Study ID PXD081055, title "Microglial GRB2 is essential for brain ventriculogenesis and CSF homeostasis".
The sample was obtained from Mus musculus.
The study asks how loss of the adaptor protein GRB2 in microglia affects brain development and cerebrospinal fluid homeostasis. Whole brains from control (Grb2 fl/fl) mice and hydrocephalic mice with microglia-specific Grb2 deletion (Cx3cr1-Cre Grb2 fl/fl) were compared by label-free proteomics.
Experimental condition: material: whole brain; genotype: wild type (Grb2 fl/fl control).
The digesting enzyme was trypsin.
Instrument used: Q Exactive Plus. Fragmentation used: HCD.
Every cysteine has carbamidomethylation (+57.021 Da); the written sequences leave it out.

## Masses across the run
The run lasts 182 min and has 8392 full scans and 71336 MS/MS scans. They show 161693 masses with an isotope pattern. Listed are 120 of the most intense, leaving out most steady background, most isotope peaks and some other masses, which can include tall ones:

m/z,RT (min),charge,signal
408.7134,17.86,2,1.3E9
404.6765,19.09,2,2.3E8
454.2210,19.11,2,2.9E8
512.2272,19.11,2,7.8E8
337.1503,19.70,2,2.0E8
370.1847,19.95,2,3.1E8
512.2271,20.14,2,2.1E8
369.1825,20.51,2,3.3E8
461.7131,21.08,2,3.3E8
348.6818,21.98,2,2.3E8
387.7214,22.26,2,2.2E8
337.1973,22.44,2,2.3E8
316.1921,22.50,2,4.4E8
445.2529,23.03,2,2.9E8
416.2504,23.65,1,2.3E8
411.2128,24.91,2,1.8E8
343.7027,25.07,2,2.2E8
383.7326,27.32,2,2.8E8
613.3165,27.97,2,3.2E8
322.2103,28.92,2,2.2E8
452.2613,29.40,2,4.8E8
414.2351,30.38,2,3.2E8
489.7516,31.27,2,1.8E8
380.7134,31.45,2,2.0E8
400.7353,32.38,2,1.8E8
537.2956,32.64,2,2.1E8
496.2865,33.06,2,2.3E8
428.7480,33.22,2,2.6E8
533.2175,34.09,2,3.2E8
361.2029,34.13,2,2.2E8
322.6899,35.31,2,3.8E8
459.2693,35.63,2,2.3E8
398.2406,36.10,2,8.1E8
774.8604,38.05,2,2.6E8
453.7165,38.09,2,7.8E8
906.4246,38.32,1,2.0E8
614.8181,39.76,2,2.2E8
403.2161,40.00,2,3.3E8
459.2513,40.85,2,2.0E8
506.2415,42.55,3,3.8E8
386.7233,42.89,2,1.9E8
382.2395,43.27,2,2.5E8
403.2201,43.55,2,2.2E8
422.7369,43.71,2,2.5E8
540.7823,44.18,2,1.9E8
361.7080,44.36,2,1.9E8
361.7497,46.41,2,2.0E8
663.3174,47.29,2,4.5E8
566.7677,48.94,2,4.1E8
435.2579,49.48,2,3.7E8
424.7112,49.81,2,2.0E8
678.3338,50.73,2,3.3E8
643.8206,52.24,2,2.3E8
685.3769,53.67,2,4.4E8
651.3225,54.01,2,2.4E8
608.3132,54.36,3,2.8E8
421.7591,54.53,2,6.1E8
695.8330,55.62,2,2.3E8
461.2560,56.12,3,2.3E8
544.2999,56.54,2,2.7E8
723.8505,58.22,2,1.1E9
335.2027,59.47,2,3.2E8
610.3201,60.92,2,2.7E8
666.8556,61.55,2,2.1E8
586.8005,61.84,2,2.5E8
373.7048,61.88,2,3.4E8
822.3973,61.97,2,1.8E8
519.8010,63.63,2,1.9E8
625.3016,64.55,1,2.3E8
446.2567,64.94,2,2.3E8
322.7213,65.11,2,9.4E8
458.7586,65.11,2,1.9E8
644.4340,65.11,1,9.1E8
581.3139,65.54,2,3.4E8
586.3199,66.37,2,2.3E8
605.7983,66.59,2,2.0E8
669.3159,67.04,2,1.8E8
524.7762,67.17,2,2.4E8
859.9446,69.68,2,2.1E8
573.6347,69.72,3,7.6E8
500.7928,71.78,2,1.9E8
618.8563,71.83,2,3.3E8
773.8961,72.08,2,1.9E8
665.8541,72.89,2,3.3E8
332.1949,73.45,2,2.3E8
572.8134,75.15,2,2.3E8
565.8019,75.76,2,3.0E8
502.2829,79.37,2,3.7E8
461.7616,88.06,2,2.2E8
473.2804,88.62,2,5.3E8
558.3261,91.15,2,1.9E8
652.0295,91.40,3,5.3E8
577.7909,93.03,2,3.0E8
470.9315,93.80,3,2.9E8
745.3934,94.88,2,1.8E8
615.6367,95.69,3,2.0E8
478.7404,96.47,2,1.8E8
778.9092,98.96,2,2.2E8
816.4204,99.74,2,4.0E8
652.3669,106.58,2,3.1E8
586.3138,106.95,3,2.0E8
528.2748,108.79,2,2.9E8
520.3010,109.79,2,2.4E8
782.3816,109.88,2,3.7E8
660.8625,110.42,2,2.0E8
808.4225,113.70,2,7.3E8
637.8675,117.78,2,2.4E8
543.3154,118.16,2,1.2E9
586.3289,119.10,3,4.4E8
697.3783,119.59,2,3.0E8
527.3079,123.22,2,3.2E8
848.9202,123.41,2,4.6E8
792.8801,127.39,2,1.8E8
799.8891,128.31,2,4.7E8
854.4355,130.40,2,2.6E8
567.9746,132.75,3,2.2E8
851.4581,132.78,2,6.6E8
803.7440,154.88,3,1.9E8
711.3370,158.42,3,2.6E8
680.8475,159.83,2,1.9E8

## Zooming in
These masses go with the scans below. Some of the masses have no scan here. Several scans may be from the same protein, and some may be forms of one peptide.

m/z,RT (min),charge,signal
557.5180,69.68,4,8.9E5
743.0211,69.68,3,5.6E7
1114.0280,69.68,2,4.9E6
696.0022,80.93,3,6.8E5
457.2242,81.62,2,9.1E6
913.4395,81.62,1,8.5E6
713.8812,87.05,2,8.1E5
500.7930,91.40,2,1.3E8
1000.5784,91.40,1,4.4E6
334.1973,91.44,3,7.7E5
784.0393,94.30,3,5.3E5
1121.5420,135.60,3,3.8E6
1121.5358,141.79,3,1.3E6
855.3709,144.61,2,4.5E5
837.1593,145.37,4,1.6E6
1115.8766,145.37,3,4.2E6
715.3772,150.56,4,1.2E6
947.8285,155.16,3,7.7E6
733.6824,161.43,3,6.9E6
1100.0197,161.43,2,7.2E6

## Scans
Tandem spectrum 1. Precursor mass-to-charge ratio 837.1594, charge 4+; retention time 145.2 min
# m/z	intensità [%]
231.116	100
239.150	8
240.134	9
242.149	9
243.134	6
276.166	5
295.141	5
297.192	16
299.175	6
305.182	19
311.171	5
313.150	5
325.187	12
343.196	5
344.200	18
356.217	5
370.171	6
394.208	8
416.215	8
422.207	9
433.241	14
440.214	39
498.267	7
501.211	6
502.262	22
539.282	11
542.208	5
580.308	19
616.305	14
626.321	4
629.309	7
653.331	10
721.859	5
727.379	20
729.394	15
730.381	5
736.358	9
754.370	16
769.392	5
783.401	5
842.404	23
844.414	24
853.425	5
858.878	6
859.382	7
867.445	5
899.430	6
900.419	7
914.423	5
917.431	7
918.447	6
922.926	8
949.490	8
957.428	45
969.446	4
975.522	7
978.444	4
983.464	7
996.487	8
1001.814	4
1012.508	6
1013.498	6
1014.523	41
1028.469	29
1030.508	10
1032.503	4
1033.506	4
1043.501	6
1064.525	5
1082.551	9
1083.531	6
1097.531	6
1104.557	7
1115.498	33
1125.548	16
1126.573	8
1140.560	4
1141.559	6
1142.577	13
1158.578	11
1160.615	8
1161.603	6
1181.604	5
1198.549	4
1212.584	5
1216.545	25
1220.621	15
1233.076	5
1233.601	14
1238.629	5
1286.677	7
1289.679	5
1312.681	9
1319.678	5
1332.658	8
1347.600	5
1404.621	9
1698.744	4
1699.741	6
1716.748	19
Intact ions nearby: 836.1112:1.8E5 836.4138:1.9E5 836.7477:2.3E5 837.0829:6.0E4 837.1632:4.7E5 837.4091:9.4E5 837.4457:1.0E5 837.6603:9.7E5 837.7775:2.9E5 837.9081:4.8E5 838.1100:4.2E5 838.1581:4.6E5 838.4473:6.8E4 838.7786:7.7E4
Rank 1: MVIPGGIDVNTYLQKPSQGMTSADDFFQGTK
Confidence: 0.99
Alternative assignments: nothing close
Source protein: Dihydropyrimidinase-related protein 1 (Crmp1, P97427)
Interpreted peaks:
231.12: b2
242.15: internal LQ
295.14: internal PSQ-H2O
305.18: y3
313.15: internal PSQ
325.19: internal IPGG
344.20: b3
370.17: internal PSQG
416.22: y4-NH3
433.24: y4
440.21: internal PGGID
501.21: internal PSQGM
539.28: internal PGGIDV
580.31: y5
727.38: y6
783.40: b8
842.40: y7
858.88: y16^2
859.38: y16^2 M+1
914.42: y17-NH3^2
922.93: y17^2
957.43: y8
978.44: y18-NH3^2
1028.47: y9
1043.50: y19^2
1115.50: y10
1198.55: y11-H2O
1216.55: y11
1347.60: y12
1404.62: y13
1698.74: y16-H2O
1699.74: y16-NH3
1716.75: y16

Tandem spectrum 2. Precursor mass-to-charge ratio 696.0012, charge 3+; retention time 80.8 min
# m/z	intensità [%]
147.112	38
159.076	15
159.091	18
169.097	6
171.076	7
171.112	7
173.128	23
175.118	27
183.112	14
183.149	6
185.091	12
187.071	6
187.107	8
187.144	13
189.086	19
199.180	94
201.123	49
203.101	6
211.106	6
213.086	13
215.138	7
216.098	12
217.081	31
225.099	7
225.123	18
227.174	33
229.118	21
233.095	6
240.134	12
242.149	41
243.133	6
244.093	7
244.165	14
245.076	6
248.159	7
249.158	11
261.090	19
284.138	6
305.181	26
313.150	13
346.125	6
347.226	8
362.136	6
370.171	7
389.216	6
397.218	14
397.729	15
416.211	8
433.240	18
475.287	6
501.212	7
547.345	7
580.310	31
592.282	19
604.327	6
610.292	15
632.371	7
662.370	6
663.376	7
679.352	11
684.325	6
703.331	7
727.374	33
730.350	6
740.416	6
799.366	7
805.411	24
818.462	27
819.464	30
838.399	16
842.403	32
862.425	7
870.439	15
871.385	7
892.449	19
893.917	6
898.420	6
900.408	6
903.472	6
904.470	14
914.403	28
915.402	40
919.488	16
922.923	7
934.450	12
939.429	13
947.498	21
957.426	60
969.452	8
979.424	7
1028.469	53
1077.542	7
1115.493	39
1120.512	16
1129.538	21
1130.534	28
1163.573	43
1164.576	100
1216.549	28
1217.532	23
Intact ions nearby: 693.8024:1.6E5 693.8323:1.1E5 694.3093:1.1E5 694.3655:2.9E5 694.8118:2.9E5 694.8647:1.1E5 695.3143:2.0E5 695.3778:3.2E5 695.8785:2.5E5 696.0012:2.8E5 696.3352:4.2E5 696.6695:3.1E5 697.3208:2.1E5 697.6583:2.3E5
Against scan 1, the neutral mass is about 1259.63 Da lighter. Recurring here: that scan's y5, y6, y7, y8, y9, y10, y11 and y17^2.
Rank 1: LQKPSQGMTSADDFFQGTK
Confidence: 0.99
Alternative assignments: nothing close
Source protein: Dihydropyrimidinase-related protein 1 (Crmp1, P97427)
Interpreted peaks:
147.11: y1
225.12: b2-NH3
242.15: b2
248.16: y2
305.18: y3
313.15: internal PSQ
370.17: internal PSQG
416.21: y4-NH3
433.24: y4
501.21: internal PSQGM
580.31: y5
727.37: y6
842.40: y7
870.44: b8
914.40: y17-NH3^2
922.92: y17^2
939.43: y8-H2O
957.43: y8
1028.47: y9
1115.49: y10
1216.55: y11

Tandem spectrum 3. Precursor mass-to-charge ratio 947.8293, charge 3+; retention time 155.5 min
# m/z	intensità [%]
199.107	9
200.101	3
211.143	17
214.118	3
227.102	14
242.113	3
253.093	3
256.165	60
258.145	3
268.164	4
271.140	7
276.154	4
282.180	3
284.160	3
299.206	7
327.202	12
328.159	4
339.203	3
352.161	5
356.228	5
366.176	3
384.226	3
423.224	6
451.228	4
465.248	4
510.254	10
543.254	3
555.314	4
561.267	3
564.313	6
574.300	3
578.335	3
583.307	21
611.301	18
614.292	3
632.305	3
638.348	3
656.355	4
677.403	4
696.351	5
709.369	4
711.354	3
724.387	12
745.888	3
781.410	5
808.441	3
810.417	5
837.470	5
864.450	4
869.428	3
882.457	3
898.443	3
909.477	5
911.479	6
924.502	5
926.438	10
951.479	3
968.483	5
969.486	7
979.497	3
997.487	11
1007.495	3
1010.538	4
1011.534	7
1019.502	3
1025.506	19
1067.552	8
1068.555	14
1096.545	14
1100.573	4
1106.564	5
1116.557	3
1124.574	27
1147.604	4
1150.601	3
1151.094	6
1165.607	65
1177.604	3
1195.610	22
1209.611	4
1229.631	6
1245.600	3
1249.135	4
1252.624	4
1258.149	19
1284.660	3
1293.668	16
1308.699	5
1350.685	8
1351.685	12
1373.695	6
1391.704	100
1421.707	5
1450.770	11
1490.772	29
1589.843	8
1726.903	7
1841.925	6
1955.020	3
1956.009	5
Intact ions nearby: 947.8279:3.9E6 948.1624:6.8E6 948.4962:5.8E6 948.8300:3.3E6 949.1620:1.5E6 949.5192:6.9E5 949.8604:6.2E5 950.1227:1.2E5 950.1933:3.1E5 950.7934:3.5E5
Rank 1: AALAGGTTMIIDHVVPEPGSSLLTSFEK
Confidence: 0.99
Alternative assignments: nothing close
Source protein: Dihydropyrimidinase-related protein 1 (Crmp1, P97427)
Interpreted peaks:
199.11: internal PE-CO
227.10: internal PE
242.11: internal PGS
253.09: internal DH
256.17: b3
258.15: y2-H2O
276.15: y2
299.21: a4
327.20: b4
352.16: internal DHV
356.23: a5
366.18: internal IDH
384.23: b5
423.22: y3
451.23: internal DHVV
465.25: internal IDHV
510.25: y4
555.31: internal PGSSLL
574.30: y11-H2O^2
583.31: y11^2
611.30: y5
696.35: y13^2
724.39: y6
745.89: y14^2
837.47: y7
924.50: y8
969.49: y18-NH3^2
1011.53: y9
1068.56: y10
1147.60: y11-H2O
1150.60: y21^2
1151.09: y21^2 M+1
1165.61: y11
1229.63: y23^2
1249.14: y24-H2O^2
1252.62: b13
1258.15: y24^2
1284.66: y25-H2O^2
1293.67: y25^2
1373.70: y13-H2O
1391.70: y13
1450.77: b15
1490.77: y14
1589.84: y15
1726.90: y16
1841.93: y17
1955.02: y18
1956.01: y18 M+1

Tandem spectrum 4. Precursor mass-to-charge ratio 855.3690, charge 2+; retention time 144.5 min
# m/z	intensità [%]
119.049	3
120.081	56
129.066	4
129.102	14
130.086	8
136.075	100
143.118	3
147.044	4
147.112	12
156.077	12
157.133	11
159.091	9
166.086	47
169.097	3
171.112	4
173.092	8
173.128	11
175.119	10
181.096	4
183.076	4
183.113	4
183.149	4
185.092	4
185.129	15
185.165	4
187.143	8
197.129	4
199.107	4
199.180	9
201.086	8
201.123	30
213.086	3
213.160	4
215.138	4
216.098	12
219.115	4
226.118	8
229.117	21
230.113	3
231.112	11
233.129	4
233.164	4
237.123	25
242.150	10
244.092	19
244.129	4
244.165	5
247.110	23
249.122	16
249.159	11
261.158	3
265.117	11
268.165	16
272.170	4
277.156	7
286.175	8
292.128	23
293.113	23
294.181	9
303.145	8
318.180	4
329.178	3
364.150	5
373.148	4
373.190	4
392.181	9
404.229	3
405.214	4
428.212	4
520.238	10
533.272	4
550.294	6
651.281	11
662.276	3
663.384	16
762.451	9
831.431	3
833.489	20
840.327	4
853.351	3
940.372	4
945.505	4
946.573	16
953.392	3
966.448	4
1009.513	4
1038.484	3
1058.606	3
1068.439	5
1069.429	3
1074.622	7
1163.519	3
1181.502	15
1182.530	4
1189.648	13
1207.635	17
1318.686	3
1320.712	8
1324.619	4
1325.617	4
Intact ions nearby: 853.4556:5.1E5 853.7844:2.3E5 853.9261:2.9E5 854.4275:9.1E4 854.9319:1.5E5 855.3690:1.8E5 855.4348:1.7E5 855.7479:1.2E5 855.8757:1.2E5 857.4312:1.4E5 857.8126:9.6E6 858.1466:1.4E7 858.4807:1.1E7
Rank 1: DLYQMSDSQLYEAF
Confidence: 0.99
Alternative assignments: nothing close
Source protein: Dihydropyrimidinase-related protein 1 (Crmp1, P97427)
Interpreted peaks:
120.08: immonium F
136.08: immonium Y
166.09: y1
201.12: a2
219.12: y2-H2O
229.12: b2
237.12: y2
364.15: internal YEA
392.18: b3
405.21: internal LYQ
520.24: b4
651.28: b5
853.35: b7
940.37: b8
1068.44: b9
1163.52: b10-H2O
1181.50: b10

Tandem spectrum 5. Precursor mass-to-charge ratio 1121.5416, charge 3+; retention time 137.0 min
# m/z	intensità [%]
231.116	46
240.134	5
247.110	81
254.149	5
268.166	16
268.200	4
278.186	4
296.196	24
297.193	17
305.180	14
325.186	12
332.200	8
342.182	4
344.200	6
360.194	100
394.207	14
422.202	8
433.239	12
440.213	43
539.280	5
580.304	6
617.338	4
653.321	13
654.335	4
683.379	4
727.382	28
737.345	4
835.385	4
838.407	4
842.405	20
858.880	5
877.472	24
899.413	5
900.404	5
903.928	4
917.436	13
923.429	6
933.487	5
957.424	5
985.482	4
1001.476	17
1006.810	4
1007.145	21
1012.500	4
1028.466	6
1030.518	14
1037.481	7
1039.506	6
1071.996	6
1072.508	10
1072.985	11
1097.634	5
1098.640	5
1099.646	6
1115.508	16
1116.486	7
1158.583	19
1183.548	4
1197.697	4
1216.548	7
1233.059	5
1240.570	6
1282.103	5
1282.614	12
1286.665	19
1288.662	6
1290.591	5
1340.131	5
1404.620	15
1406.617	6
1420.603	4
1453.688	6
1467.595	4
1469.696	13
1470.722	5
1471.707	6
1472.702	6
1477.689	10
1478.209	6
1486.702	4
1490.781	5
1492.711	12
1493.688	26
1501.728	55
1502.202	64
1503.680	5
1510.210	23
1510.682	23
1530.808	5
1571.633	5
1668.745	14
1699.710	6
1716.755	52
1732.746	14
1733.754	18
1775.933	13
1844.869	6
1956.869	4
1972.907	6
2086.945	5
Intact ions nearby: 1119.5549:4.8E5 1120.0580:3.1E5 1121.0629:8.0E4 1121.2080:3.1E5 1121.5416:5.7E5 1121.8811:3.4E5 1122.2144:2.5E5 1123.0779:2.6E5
Compared with scan 1, this peptide measures about 16.99 Da heavier. Recurring here: that scan's y7, y8, y9, y10, y11, y13, y16 and y16^2.
Rank 1: M(+15.99)VIPGGIDVN(+0.98)TYLQKPSQGMTSADDFFQGTK
Confidence: 0.65
Alternative assignments: M(+15.99)VIPGGIDVNTYLQKPSQGMTSADDFFQGTK via the M+1 peak [0.25]; M(+15.99)VIPGGIDVNTYLQ(+0.98)KPSQGMTSADDFFQGTK [0.05]
Source protein: Dihydropyrimidinase-related protein 1 (Crmp1, P97427)
Interpreted peaks for the first candidate:
247.11: b2
268.17: internal IPG
296.20: b3-CH4SO
305.18: y3
325.19: internal IPGG
332.20: a3
342.18: b3-H2O
360.19: b3
433.24: y4
440.21: internal PGGID
539.28: internal PGGIDV
580.30: y5
727.38: y6
842.41: y7
858.88: y16^2
957.42: y8
1028.47: y9
1039.51: y29^3
1115.51: y10
1216.55: y11
1233.06: y22^2
1282.61: y23^2
1340.13: y24^2
1404.62: y13
1453.69: y27^2
1493.69: y28-NH3^2
1501.73: b14-NH3
1502.20: y28^2
1699.71: y16-NH3
1716.76: y16
1844.87: y17
1972.91: y18

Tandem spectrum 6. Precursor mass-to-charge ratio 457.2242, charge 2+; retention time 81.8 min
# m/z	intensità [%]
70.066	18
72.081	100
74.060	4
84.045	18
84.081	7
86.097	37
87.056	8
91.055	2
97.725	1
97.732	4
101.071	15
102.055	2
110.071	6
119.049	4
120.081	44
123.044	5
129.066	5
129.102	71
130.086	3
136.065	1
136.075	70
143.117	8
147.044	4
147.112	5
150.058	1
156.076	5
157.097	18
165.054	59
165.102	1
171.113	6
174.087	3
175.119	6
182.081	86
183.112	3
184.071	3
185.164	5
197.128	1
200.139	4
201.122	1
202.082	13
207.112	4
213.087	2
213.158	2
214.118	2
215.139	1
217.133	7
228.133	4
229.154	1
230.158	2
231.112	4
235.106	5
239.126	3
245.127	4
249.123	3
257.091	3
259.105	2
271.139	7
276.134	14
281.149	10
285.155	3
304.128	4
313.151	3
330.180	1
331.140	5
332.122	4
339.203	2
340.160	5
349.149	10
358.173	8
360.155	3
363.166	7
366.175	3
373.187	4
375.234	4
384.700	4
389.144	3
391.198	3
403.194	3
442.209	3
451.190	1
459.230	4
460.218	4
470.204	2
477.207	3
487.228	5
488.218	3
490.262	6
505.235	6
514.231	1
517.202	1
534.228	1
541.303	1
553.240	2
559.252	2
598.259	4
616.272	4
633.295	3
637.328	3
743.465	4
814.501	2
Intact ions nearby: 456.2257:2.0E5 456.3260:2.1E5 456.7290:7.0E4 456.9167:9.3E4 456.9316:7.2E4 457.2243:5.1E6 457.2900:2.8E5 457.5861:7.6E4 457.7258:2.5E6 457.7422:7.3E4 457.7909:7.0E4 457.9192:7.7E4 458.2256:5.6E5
Rank 1: GVNSFQVY
Confidence: 0.98
Alternative assignments: nothing close
Source protein: Dihydropyrimidinase-related protein 1 (Crmp1, P97427)
Interpreted peaks:
72.08: immonium V
84.05: immonium Q-NH3
87.06: immonium N
101.07: immonium Q
120.08: immonium F
129.10: a2
136.08: immonium Y
157.10: b2
174.09: internal NS-CO
182.08: y1
184.07: internal NS-H2O
200.14: internal QV-CO
202.08: internal NS
207.11: internal SF-CO
214.12: internal VN
228.13: internal QV
235.11: internal SF
271.14: b3
276.13: internal FQ
281.15: y2
331.14: internal NSF-H2O
340.16: b4-H2O
349.15: internal NSF
358.17: b4
363.17: internal SFQ
391.20: y3-H2O
477.21: internal NSFQ
487.23: b5-H2O
505.24: b5
616.27: b6-NH3
633.30: b6

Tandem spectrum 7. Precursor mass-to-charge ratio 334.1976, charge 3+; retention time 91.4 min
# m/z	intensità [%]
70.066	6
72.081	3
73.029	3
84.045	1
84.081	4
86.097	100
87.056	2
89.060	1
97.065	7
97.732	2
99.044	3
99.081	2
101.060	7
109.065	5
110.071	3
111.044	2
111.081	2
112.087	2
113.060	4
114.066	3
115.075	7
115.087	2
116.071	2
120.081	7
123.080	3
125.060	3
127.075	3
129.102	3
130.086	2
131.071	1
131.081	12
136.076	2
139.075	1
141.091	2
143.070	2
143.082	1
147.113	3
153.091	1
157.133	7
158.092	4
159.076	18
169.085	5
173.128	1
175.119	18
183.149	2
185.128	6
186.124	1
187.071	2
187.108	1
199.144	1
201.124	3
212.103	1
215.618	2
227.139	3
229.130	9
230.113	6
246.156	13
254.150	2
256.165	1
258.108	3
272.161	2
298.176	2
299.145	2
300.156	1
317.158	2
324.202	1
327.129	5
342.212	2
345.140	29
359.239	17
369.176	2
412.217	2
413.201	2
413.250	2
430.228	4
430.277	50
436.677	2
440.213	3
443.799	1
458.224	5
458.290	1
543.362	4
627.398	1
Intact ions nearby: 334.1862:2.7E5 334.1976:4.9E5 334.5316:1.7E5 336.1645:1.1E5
Rank 1: SAADIIALAR
Confidence: 0.99
Alternative assignments: nothing close
Source protein: Dihydropyrimidinase-related protein 1 (Crmp1, P97427)
Interpreted peaks:
86.10: immonium L/I
112.09: immonium R-NH3
115.09: internal AA-CO
131.08: a2
143.08: internal AA
157.13: internal IA-CO
158.09: y1-NH3
159.08: b2
175.12: y1
185.13: internal IA
187.07: internal AD
212.10: b3-H2O
229.13: y2-NH3
230.11: b3
246.16: y2
256.17: internal ALA
258.11: internal AAD
300.16: internal ADI
327.13: b4-H2O
342.21: y3-NH3
345.14: b4
359.24: y3
413.25: y4-NH3
430.23: a5
430.28: y4
440.21: b5-H2O
458.22: b5
543.36: y5

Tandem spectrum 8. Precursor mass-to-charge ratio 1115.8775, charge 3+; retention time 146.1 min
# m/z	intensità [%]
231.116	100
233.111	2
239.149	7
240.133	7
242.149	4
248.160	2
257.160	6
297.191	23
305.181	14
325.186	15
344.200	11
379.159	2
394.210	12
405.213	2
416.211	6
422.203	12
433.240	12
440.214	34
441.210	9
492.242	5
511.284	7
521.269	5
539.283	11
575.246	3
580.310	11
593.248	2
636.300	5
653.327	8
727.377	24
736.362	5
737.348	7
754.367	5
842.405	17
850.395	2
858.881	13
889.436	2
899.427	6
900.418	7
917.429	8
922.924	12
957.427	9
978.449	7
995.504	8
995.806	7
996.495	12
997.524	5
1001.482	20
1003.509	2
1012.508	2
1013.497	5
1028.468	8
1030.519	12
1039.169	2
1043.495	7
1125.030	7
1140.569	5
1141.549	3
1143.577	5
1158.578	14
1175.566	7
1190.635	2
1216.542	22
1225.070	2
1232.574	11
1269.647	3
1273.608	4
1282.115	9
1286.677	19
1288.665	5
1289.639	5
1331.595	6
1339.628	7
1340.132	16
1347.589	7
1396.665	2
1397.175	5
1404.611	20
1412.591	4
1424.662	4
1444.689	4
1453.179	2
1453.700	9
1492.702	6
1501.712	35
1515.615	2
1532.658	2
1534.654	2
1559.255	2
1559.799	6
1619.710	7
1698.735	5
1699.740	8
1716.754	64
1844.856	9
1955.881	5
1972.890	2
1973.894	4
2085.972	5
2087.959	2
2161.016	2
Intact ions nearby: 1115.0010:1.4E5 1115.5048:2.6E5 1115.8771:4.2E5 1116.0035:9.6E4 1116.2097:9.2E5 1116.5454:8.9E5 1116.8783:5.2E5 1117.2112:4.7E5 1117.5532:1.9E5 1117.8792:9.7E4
Same neutral mass as scan 1, in a different charge state. Recurring here: scan 1's y9, y11, y12, y13, y16, y16^2, y17^2 and y19^2.
Rank 1: MVIPGGIDVNTYLQKPSQGMTSADDFFQGTK
Confidence: 0.99
Alternative assignments: nothing close
Source protein: Dihydropyrimidinase-related protein 1 (Crmp1, P97427)
Interpreted peaks:
231.12: b2
242.15: internal LQ
248.16: y2
257.16: internal QK
305.18: y3
325.19: internal IPGG
344.20: b3
379.16: internal NTY
405.21: internal YLQ
416.21: y4-NH3
433.24: y4
440.21: internal PGGID
492.24: internal NTYL
539.28: internal PGGIDV
580.31: y5
727.38: y6
842.41: y7
858.88: y16^2
922.92: y17^2
957.43: y8
978.45: y18-NH3^2
1001.48: y28^3
1028.47: y9
1039.17: y29^3
1043.50: y19^2
1125.03: y20^2
1175.57: y21^2
1216.54: y11
1232.57: y22^2
1273.61: y23-NH3^2
1282.12: y23^2
1339.63: y24^2
1340.13: y24^2 M+1
1347.59: y12
1404.61: y13
1424.66: y26^2
1444.69: y27-NH3^2
1453.18: y27^2
1492.70: y28-H2O^2
1501.71: y28^2
1532.66: y14
1619.71: y15
1698.74: y16-H2O
1699.74: y16-NH3
1716.75: y16
1844.86: y17
1955.88: y18-NH3
1972.89: y18
1973.89: y18 M+1
2085.97: y19

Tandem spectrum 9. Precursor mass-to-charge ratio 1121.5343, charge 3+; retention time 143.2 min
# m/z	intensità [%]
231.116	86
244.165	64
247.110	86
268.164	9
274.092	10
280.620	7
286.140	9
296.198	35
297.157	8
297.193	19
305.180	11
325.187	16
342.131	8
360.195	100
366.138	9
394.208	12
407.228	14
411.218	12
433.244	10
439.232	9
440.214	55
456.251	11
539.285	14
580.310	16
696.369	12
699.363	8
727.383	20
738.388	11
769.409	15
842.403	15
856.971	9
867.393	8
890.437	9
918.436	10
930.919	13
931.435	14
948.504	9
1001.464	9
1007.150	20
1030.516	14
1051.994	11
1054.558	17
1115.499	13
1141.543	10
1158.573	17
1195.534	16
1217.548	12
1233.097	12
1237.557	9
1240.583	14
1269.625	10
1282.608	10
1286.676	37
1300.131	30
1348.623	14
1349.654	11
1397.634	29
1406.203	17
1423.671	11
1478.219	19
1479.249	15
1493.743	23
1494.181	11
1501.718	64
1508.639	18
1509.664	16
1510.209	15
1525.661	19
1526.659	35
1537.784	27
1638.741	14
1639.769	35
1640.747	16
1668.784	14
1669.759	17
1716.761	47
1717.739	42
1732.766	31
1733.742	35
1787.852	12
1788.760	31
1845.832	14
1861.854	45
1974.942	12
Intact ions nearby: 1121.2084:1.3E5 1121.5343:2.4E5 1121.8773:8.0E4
Rank 1: MVIPGGIDVNTYLQKPSQ(+0.98)GM(+15.99)TSADDFFQGTK
Confidence: 0.45
Alternative assignments: M(+15.99)VIPGGIDVNTYLQKPSQ(+0.98)GMTSADDFFQGTK [0.15]; MVIPGGIDVNTYLQ(+0.98)KPSQGM(+15.99)TSADDFFQGTK [0.10]
Source protein: Dihydropyrimidinase-related protein 1 (Crmp1, P97427), if the peptide is right
Interpreted peaks for the first candidate:
231.12: b2
268.16: internal IPG
286.14: internal GID
305.18: y3
325.19: internal IPGG
433.24: y4
440.21: internal PGGID
539.29: internal PGGIDV
580.31: y5
727.38: y6
842.40: y7
931.44: y17^2
1051.99: y19^2
1115.50: y10
1478.22: y28-CH4SO^2
1501.72: y28-NH3^2
1510.21: y28^2
1733.74: y16
1861.85: y17

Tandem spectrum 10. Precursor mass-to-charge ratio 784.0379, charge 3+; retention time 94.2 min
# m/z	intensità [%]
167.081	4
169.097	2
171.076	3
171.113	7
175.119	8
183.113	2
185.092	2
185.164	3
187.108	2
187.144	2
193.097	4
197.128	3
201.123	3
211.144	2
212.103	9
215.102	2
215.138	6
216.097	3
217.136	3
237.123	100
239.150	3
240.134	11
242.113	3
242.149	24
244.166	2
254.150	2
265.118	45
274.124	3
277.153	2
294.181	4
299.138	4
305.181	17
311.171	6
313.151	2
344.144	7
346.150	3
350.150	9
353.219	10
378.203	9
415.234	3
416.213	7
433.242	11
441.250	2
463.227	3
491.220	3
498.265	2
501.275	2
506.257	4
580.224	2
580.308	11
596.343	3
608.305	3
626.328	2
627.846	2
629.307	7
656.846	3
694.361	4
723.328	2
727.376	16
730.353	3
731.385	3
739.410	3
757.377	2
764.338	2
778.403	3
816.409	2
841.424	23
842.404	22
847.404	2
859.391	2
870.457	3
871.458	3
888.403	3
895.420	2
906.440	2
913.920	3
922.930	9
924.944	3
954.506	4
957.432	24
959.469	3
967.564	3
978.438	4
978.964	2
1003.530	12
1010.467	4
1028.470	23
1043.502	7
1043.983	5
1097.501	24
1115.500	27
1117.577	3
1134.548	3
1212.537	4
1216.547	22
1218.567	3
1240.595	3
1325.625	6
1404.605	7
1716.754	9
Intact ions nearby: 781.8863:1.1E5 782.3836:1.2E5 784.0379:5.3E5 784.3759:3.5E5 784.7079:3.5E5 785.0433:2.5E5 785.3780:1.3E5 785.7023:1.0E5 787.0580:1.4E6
Relative to scan 2, the neutral mass is about 264.11 Da heavier. Recurring here: scan 2's y5, y6, y7, y8, y9, y10, y11 and y17^2. Shifted by that mass: that scan's b2 to 506.26 (b4 here), b8 to 1134.55 (b10 here).
Rank 1: TYLQKPSQGMTSADDFFQGTK
Confidence: 0.99
Alternative assignments: nothing close
Source protein: Dihydropyrimidinase-related protein 1 (Crmp1, P97427)
Interpreted peaks:
167.08: internal PS-H2O
185.09: internal PS
216.10: internal SQ
237.12: a2
242.15: internal LQ
265.12: b2
277.15: internal YL
305.18: y3
313.15: internal PSQ
378.20: b3
415.23: y4-H2O
416.21: y4-NH3
433.24: y4
506.26: b4
580.31: y5
727.38: y6
842.40: y7
913.92: y17-H2O^2
922.93: y17^2
957.43: y8
978.44: y18-NH3^2
1003.53: b9
1010.47: y9-H2O
1028.47: y9
1043.50: y19^2
1097.50: y10-H2O
1115.50: y10
1134.55: b10
1216.55: y11
1218.57: b11-NH3
1404.61: y13
1716.75: y16

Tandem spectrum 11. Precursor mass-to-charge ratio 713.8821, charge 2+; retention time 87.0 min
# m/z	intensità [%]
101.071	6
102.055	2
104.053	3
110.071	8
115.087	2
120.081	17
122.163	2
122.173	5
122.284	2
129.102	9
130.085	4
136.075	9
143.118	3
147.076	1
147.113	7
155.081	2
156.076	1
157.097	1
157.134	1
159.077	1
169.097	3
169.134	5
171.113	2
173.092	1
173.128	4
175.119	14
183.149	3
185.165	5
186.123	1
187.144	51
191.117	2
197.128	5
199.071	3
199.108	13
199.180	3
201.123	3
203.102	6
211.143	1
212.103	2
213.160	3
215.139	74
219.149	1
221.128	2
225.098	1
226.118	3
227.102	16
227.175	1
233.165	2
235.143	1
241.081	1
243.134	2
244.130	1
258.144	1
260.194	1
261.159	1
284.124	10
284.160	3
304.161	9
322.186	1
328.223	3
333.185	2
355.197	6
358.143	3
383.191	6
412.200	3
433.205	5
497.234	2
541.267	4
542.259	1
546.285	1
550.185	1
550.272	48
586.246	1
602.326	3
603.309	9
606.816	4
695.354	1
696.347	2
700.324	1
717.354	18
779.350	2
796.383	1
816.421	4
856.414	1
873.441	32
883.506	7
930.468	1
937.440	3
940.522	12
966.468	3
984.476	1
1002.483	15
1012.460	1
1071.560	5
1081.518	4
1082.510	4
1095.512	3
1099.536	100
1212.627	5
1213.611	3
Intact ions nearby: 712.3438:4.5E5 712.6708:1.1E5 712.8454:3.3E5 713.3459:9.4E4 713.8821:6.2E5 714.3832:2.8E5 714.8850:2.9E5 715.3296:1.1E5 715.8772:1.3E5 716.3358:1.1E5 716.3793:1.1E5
Rank 1: TLIPEGVNGIEER
Confidence: 0.99
Alternative assignments: nothing close
Source protein: Dihydropyrimidinase-related protein 1 (Crmp1, P97427) (or a close relative)
Interpreted peaks:
102.06: immonium E
129.10: internal GV-CO
143.12: internal GI-CO
157.10: internal GV
171.11: internal GI
175.12: y1
183.15: internal IP-CO
187.14: a2
197.13: b2-H2O
199.11: internal PE-CO
199.18: internal LI-CO
211.14: internal IP
215.14: b2
227.10: internal PE
227.18: internal LI
243.13: internal IE
284.12: internal PEG
304.16: y2
328.22: b3
383.19: internal PEGV
433.21: y3
497.23: internal PEGVN
541.27: y10-H2O^2
546.29: y4
550.27: y10^2
603.31: y5
606.82: y11^2
700.32: y6-NH3
717.35: y6
816.42: y7
856.41: y8-NH3
873.44: y8
984.48: y9-H2O
1002.48: y9
1081.52: y10-H2O
1082.51: y10-NH3
1099.54: y10
1212.63: y11

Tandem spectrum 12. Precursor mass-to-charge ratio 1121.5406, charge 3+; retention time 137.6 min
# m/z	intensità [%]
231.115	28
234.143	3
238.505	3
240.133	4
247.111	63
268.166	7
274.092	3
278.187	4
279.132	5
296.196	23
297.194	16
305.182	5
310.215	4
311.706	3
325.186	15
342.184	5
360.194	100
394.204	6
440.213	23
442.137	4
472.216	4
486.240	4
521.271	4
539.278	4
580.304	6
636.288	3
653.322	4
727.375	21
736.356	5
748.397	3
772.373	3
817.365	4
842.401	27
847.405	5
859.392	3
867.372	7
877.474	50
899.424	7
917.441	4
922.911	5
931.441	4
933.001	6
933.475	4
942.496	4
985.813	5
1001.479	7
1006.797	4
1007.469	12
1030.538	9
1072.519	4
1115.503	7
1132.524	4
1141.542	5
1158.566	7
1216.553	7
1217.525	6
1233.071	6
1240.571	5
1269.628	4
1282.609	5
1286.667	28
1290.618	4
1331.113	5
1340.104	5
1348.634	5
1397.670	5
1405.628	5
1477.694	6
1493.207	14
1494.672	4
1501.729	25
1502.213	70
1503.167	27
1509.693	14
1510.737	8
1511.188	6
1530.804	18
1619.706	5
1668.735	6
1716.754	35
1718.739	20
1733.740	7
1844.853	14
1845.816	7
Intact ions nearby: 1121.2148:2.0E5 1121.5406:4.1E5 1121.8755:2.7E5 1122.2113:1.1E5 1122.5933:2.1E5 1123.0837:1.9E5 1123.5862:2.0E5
Against scan 8, this peptide measures about 16.99 Da heavier. Shared peaks include scan 8's y5, y6, y7, y11, y15, y16, y17 and y17^2.
Rank 1: M(+15.99)VIPGGIDVN(+0.98)TYLQKPSQGMTSADDFFQGTK
Confidence: 0.75
Alternative assignments: M(+15.99)VIPGGIDVNTYLQ(+0.98)KPSQGMTSADDFFQGTK [0.10]
Source protein: Dihydropyrimidinase-related protein 1 (Crmp1, P97427)
Interpreted peaks for the first candidate:
247.11: b2
268.17: internal IPG
296.20: b3-CH4SO
305.18: y3
310.22: internal VIP
325.19: internal IPGG
342.18: b3-H2O
360.19: b3
440.21: internal PGGID
580.30: y5
727.38: y6
842.40: y7
922.91: y17^2
1072.52: y30^3
1115.50: y10
1216.55: y11
1233.07: y22^2
1282.61: y23^2
1331.11: y24-H2O^2
1340.10: y24^2
1493.21: y28-H2O^2
1501.73: b14-NH3
1502.21: y28^2
1619.71: y15
1716.75: y16
1844.85: y17

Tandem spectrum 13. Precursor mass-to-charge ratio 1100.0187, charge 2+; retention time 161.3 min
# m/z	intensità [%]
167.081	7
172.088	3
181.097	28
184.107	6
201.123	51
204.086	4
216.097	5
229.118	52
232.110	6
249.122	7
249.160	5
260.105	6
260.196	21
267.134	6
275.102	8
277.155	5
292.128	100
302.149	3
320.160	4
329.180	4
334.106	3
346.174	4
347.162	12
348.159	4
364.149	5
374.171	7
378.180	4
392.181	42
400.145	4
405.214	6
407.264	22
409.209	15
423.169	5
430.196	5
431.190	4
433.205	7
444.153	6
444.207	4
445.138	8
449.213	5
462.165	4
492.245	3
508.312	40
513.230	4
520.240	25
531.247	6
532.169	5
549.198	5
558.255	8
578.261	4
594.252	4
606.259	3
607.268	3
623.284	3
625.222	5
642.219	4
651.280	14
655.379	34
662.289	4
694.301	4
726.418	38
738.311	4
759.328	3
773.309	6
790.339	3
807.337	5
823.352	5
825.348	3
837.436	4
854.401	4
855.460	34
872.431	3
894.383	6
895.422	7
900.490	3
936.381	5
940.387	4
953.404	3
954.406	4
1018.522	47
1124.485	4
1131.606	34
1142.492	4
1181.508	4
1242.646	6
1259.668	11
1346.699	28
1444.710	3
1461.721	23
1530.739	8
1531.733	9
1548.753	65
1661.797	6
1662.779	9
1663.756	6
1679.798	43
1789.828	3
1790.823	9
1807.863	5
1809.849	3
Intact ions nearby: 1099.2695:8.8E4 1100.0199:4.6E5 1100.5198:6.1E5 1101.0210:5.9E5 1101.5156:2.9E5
Compared with scan 4, the neutral mass is about 489.30 Da heavier. The peaks in common include scan 4's b2, b3, b4, b5 and b10. Moved by the same mass: that scan's y1 to 655.38 (y5 here), y2 to 726.42 (y6 here).
Rank 1: DLYQMSDSQLYEAFTFLK
Confidence: 0.99
Alternative assignments: nothing close
Source protein: Dihydropyrimidinase-related protein 1 (Crmp1, P97427)
Interpreted peaks:
201.12: a2
216.10: internal SQ
229.12: b2
232.11: internal QM-CO
249.12: internal FT
249.16: internal LY-CO
260.11: internal QM
260.20: y2
277.16: internal LY
292.13: internal YQ
302.15: internal AFT-H2O
320.16: internal AFT
329.18: internal SQL
334.11: internal MSD
364.15: internal YEA
374.17: b3-H2O
392.18: b3
405.21: internal LYQ
407.26: y3
423.17: internal YQM
444.21: internal DSQL
462.17: internal QMSD
492.25: a4
508.31: y4
520.24: b4
623.28: a5
651.28: b5
655.38: y5
726.42: y6
738.31: b6
855.46: y7
895.42: y15-H2O^2
1018.52: y8
1131.61: y9
1181.51: b10
1242.65: y10-NH3
1259.67: y10
1346.70: y11
1461.72: y12
1530.74: y13-H2O
1531.73: y13-NH3
1548.75: y13
1661.80: y14-H2O
1662.78: y14-NH3
1679.80: y14
1789.83: y15-H2O
1790.82: y15-NH3
1807.86: y15

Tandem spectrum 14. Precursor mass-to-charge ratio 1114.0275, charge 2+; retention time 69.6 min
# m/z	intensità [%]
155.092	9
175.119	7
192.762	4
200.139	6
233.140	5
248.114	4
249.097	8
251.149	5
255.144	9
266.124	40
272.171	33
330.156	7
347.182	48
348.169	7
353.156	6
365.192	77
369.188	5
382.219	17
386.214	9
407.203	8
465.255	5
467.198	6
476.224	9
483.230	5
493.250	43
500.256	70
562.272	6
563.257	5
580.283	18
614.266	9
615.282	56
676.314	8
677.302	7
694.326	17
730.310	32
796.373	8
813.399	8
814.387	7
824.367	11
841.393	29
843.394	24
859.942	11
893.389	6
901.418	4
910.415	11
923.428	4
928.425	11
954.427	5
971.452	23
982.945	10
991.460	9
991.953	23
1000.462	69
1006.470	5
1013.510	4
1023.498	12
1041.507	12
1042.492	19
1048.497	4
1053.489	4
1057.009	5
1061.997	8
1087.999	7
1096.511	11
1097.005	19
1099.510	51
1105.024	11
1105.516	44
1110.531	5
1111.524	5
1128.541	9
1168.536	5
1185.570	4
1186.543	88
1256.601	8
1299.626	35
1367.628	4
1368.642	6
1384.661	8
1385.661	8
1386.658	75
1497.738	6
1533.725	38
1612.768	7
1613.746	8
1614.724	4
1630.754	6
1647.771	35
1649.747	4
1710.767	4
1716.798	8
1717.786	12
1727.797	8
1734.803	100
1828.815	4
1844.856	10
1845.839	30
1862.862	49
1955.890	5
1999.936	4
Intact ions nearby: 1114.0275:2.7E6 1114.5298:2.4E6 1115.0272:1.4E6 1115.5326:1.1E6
Rank 1: NLHQSNFSLSGAQIDDNNPR
Confidence: 0.99
Alternative assignments: nothing close
Source protein: Dihydropyrimidinase-related protein 1 (Crmp1, P97427)
Interpreted peaks:
175.12: y1
200.14: a2
251.15: internal LH
255.14: y2-NH3
266.12: internal HQ
272.17: y2
347.18: b3-H2O
348.17: b3-NH3
353.16: internal HQS
365.19: b3
369.19: y3-NH3
386.21: y3
465.26: a4
467.20: internal HQSN
476.22: b4-NH3
483.23: y4-NH3
493.25: b4
500.26: y4
562.27: b5-H2O
563.26: b5-NH3
580.28: b5
615.28: y5
676.31: b6-H2O
677.30: b6-NH3
694.33: b6
730.31: y6
813.40: a7
824.37: b7-NH3
841.39: b7
843.39: y7
910.42: b8-H2O
923.43: y17-NH3^2
928.43: b8
954.43: y8-NH3
971.45: y8
991.46: y18-H2O^2
991.95: y18-NH3^2
1000.46: y18^2
1013.51: a9
1023.50: b9-H2O
1041.51: b9
1042.49: y9
1048.50: y19-NH3^2
1057.01: y19^2
1099.51: y10
1105.02: precursor-H2O^2
1105.52: precursor-NH3^2
1110.53: b10-H2O
1111.52: b10-NH3
1128.54: b10
1168.54: b11-NH3
1185.57: b11
1186.54: y11
1256.60: b12
1299.63: y12
1367.63: b13-NH3
1368.64: y13-H2O
1384.66: b13
1385.66: b13 M+1
1386.66: y13
1497.74: b14
1533.73: y14
1612.77: b15
1630.75: y15-NH3
1647.77: y15
1710.77: b16-NH3
1716.80: y16-H2O
1717.79: y16-NH3
1727.80: b16
1734.80: y16
1844.86: y17-H2O
1845.84: y17-NH3
1862.86: y17
1955.89: b18

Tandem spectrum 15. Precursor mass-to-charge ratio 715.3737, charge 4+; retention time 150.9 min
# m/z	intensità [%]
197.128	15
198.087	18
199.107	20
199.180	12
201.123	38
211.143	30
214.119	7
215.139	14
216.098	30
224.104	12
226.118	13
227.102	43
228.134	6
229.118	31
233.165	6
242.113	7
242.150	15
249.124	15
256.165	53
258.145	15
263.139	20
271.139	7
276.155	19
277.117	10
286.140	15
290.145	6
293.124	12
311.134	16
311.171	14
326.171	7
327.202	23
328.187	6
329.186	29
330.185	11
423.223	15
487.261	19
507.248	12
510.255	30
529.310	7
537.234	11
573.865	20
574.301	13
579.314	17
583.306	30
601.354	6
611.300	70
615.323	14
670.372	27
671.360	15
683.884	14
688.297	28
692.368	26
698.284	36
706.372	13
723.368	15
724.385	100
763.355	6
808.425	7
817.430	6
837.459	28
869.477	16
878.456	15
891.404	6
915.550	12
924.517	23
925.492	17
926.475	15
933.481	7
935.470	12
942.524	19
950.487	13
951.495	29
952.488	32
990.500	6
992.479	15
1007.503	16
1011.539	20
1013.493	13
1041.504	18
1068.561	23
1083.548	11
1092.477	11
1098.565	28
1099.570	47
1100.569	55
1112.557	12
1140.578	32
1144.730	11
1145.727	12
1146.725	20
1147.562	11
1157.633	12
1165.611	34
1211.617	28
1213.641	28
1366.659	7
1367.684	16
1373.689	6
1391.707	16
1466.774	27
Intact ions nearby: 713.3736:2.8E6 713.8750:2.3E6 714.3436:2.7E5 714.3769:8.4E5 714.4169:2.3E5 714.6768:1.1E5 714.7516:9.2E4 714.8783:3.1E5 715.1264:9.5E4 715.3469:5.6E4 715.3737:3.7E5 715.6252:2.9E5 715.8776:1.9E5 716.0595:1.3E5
Rank 1: AALAGGTTM(+15.99)IIDHVVPEPGSSLLTSFEK via the M+1 peak
Confidence: 0.99
Alternative assignments: nothing close
Source protein: Dihydropyrimidinase-related protein 1 (Crmp1, P97427)
Interpreted peaks:
198.09: internal GGT-H2O
216.10: internal GGT
224.10: internal PGS-H2O
242.11: internal PGS
242.15: internal LAG
256.17: b3
258.15: y2-H2O
276.16: y2
326.17: internal VPE
327.20: b4
423.22: y3
510.26: y4
574.30: y11-H2O^2
583.31: y11^2
611.30: y5
706.37: y6-H2O
724.39: y6
837.46: y7
924.52: y8
1011.54: y9
1068.56: y10
1099.57: y20-NH3^2
1165.61: y11
1367.68: b14
1373.69: y13-H2O
1391.71: y13
1466.77: b15

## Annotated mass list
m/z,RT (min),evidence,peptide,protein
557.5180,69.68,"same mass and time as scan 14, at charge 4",NLHQSNFSLSGAQIDDNNPR,Crmp1
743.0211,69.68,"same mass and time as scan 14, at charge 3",NLHQSNFSLSGAQIDDNNPR,Crmp1
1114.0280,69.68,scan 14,NLHQSNFSLSGAQIDDNNPR,Crmp1
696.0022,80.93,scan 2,LQKPSQGMTSADDFFQGTK,Crmp1
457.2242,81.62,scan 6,GVNSFQVY,Crmp1
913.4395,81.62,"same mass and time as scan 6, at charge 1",GVNSFQVY,Crmp1
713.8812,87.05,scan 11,TLIPEGVNGIEER,Crmp1 (or a close relative)
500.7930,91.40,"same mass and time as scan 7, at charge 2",SAADIIALAR,Crmp1
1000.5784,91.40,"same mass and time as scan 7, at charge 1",SAADIIALAR,Crmp1
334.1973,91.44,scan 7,SAADIIALAR,Crmp1
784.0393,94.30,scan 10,TYLQKPSQGMTSADDFFQGTK,Crmp1
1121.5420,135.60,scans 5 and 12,M(+15.99)VIPGGIDVN(+0.98)TYLQKPSQGMTSADDFFQGTK (site uncertain),Crmp1
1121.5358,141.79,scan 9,MVIPGGIDVNTYLQKPSQ(+0.98)GM(+15.99)TSADDFFQGTK (only a guess),"Crmp1, if the peptide is right"
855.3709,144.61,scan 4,DLYQMSDSQLYEAF,Crmp1
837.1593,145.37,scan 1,MVIPGGIDVNTYLQKPSQGMTSADDFFQGTK,Crmp1
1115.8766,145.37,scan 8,MVIPGGIDVNTYLQKPSQGMTSADDFFQGTK,Crmp1
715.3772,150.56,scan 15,AALAGGTTM(+15.99)IIDHVVPEPGSSLLTSFEK via the M+1 peak,Crmp1
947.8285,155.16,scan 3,AALAGGTTMIIDHVVPEPGSSLLTSFEK,Crmp1
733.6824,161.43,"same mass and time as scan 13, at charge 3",DLYQMSDSQLYEAFTFLK,Crmp1
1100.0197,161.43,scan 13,DLYQMSDSQLYEAFTFLK,Crmp1

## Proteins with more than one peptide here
- Scans 1, 2, 3, 4, 5, 6, 7, 8, 10, 11, 12, 13, 14 and 15: 10 peptides of Dihydropyrimidinase-related protein 1 (Crmp1, P97427). These scans cover residues 64-122, 160-167, 172-189, 259-268, 349-361 and 533-552 of its 572 residues. 1 of the peptides could also come from a close relative. Scan 9 may belong here too.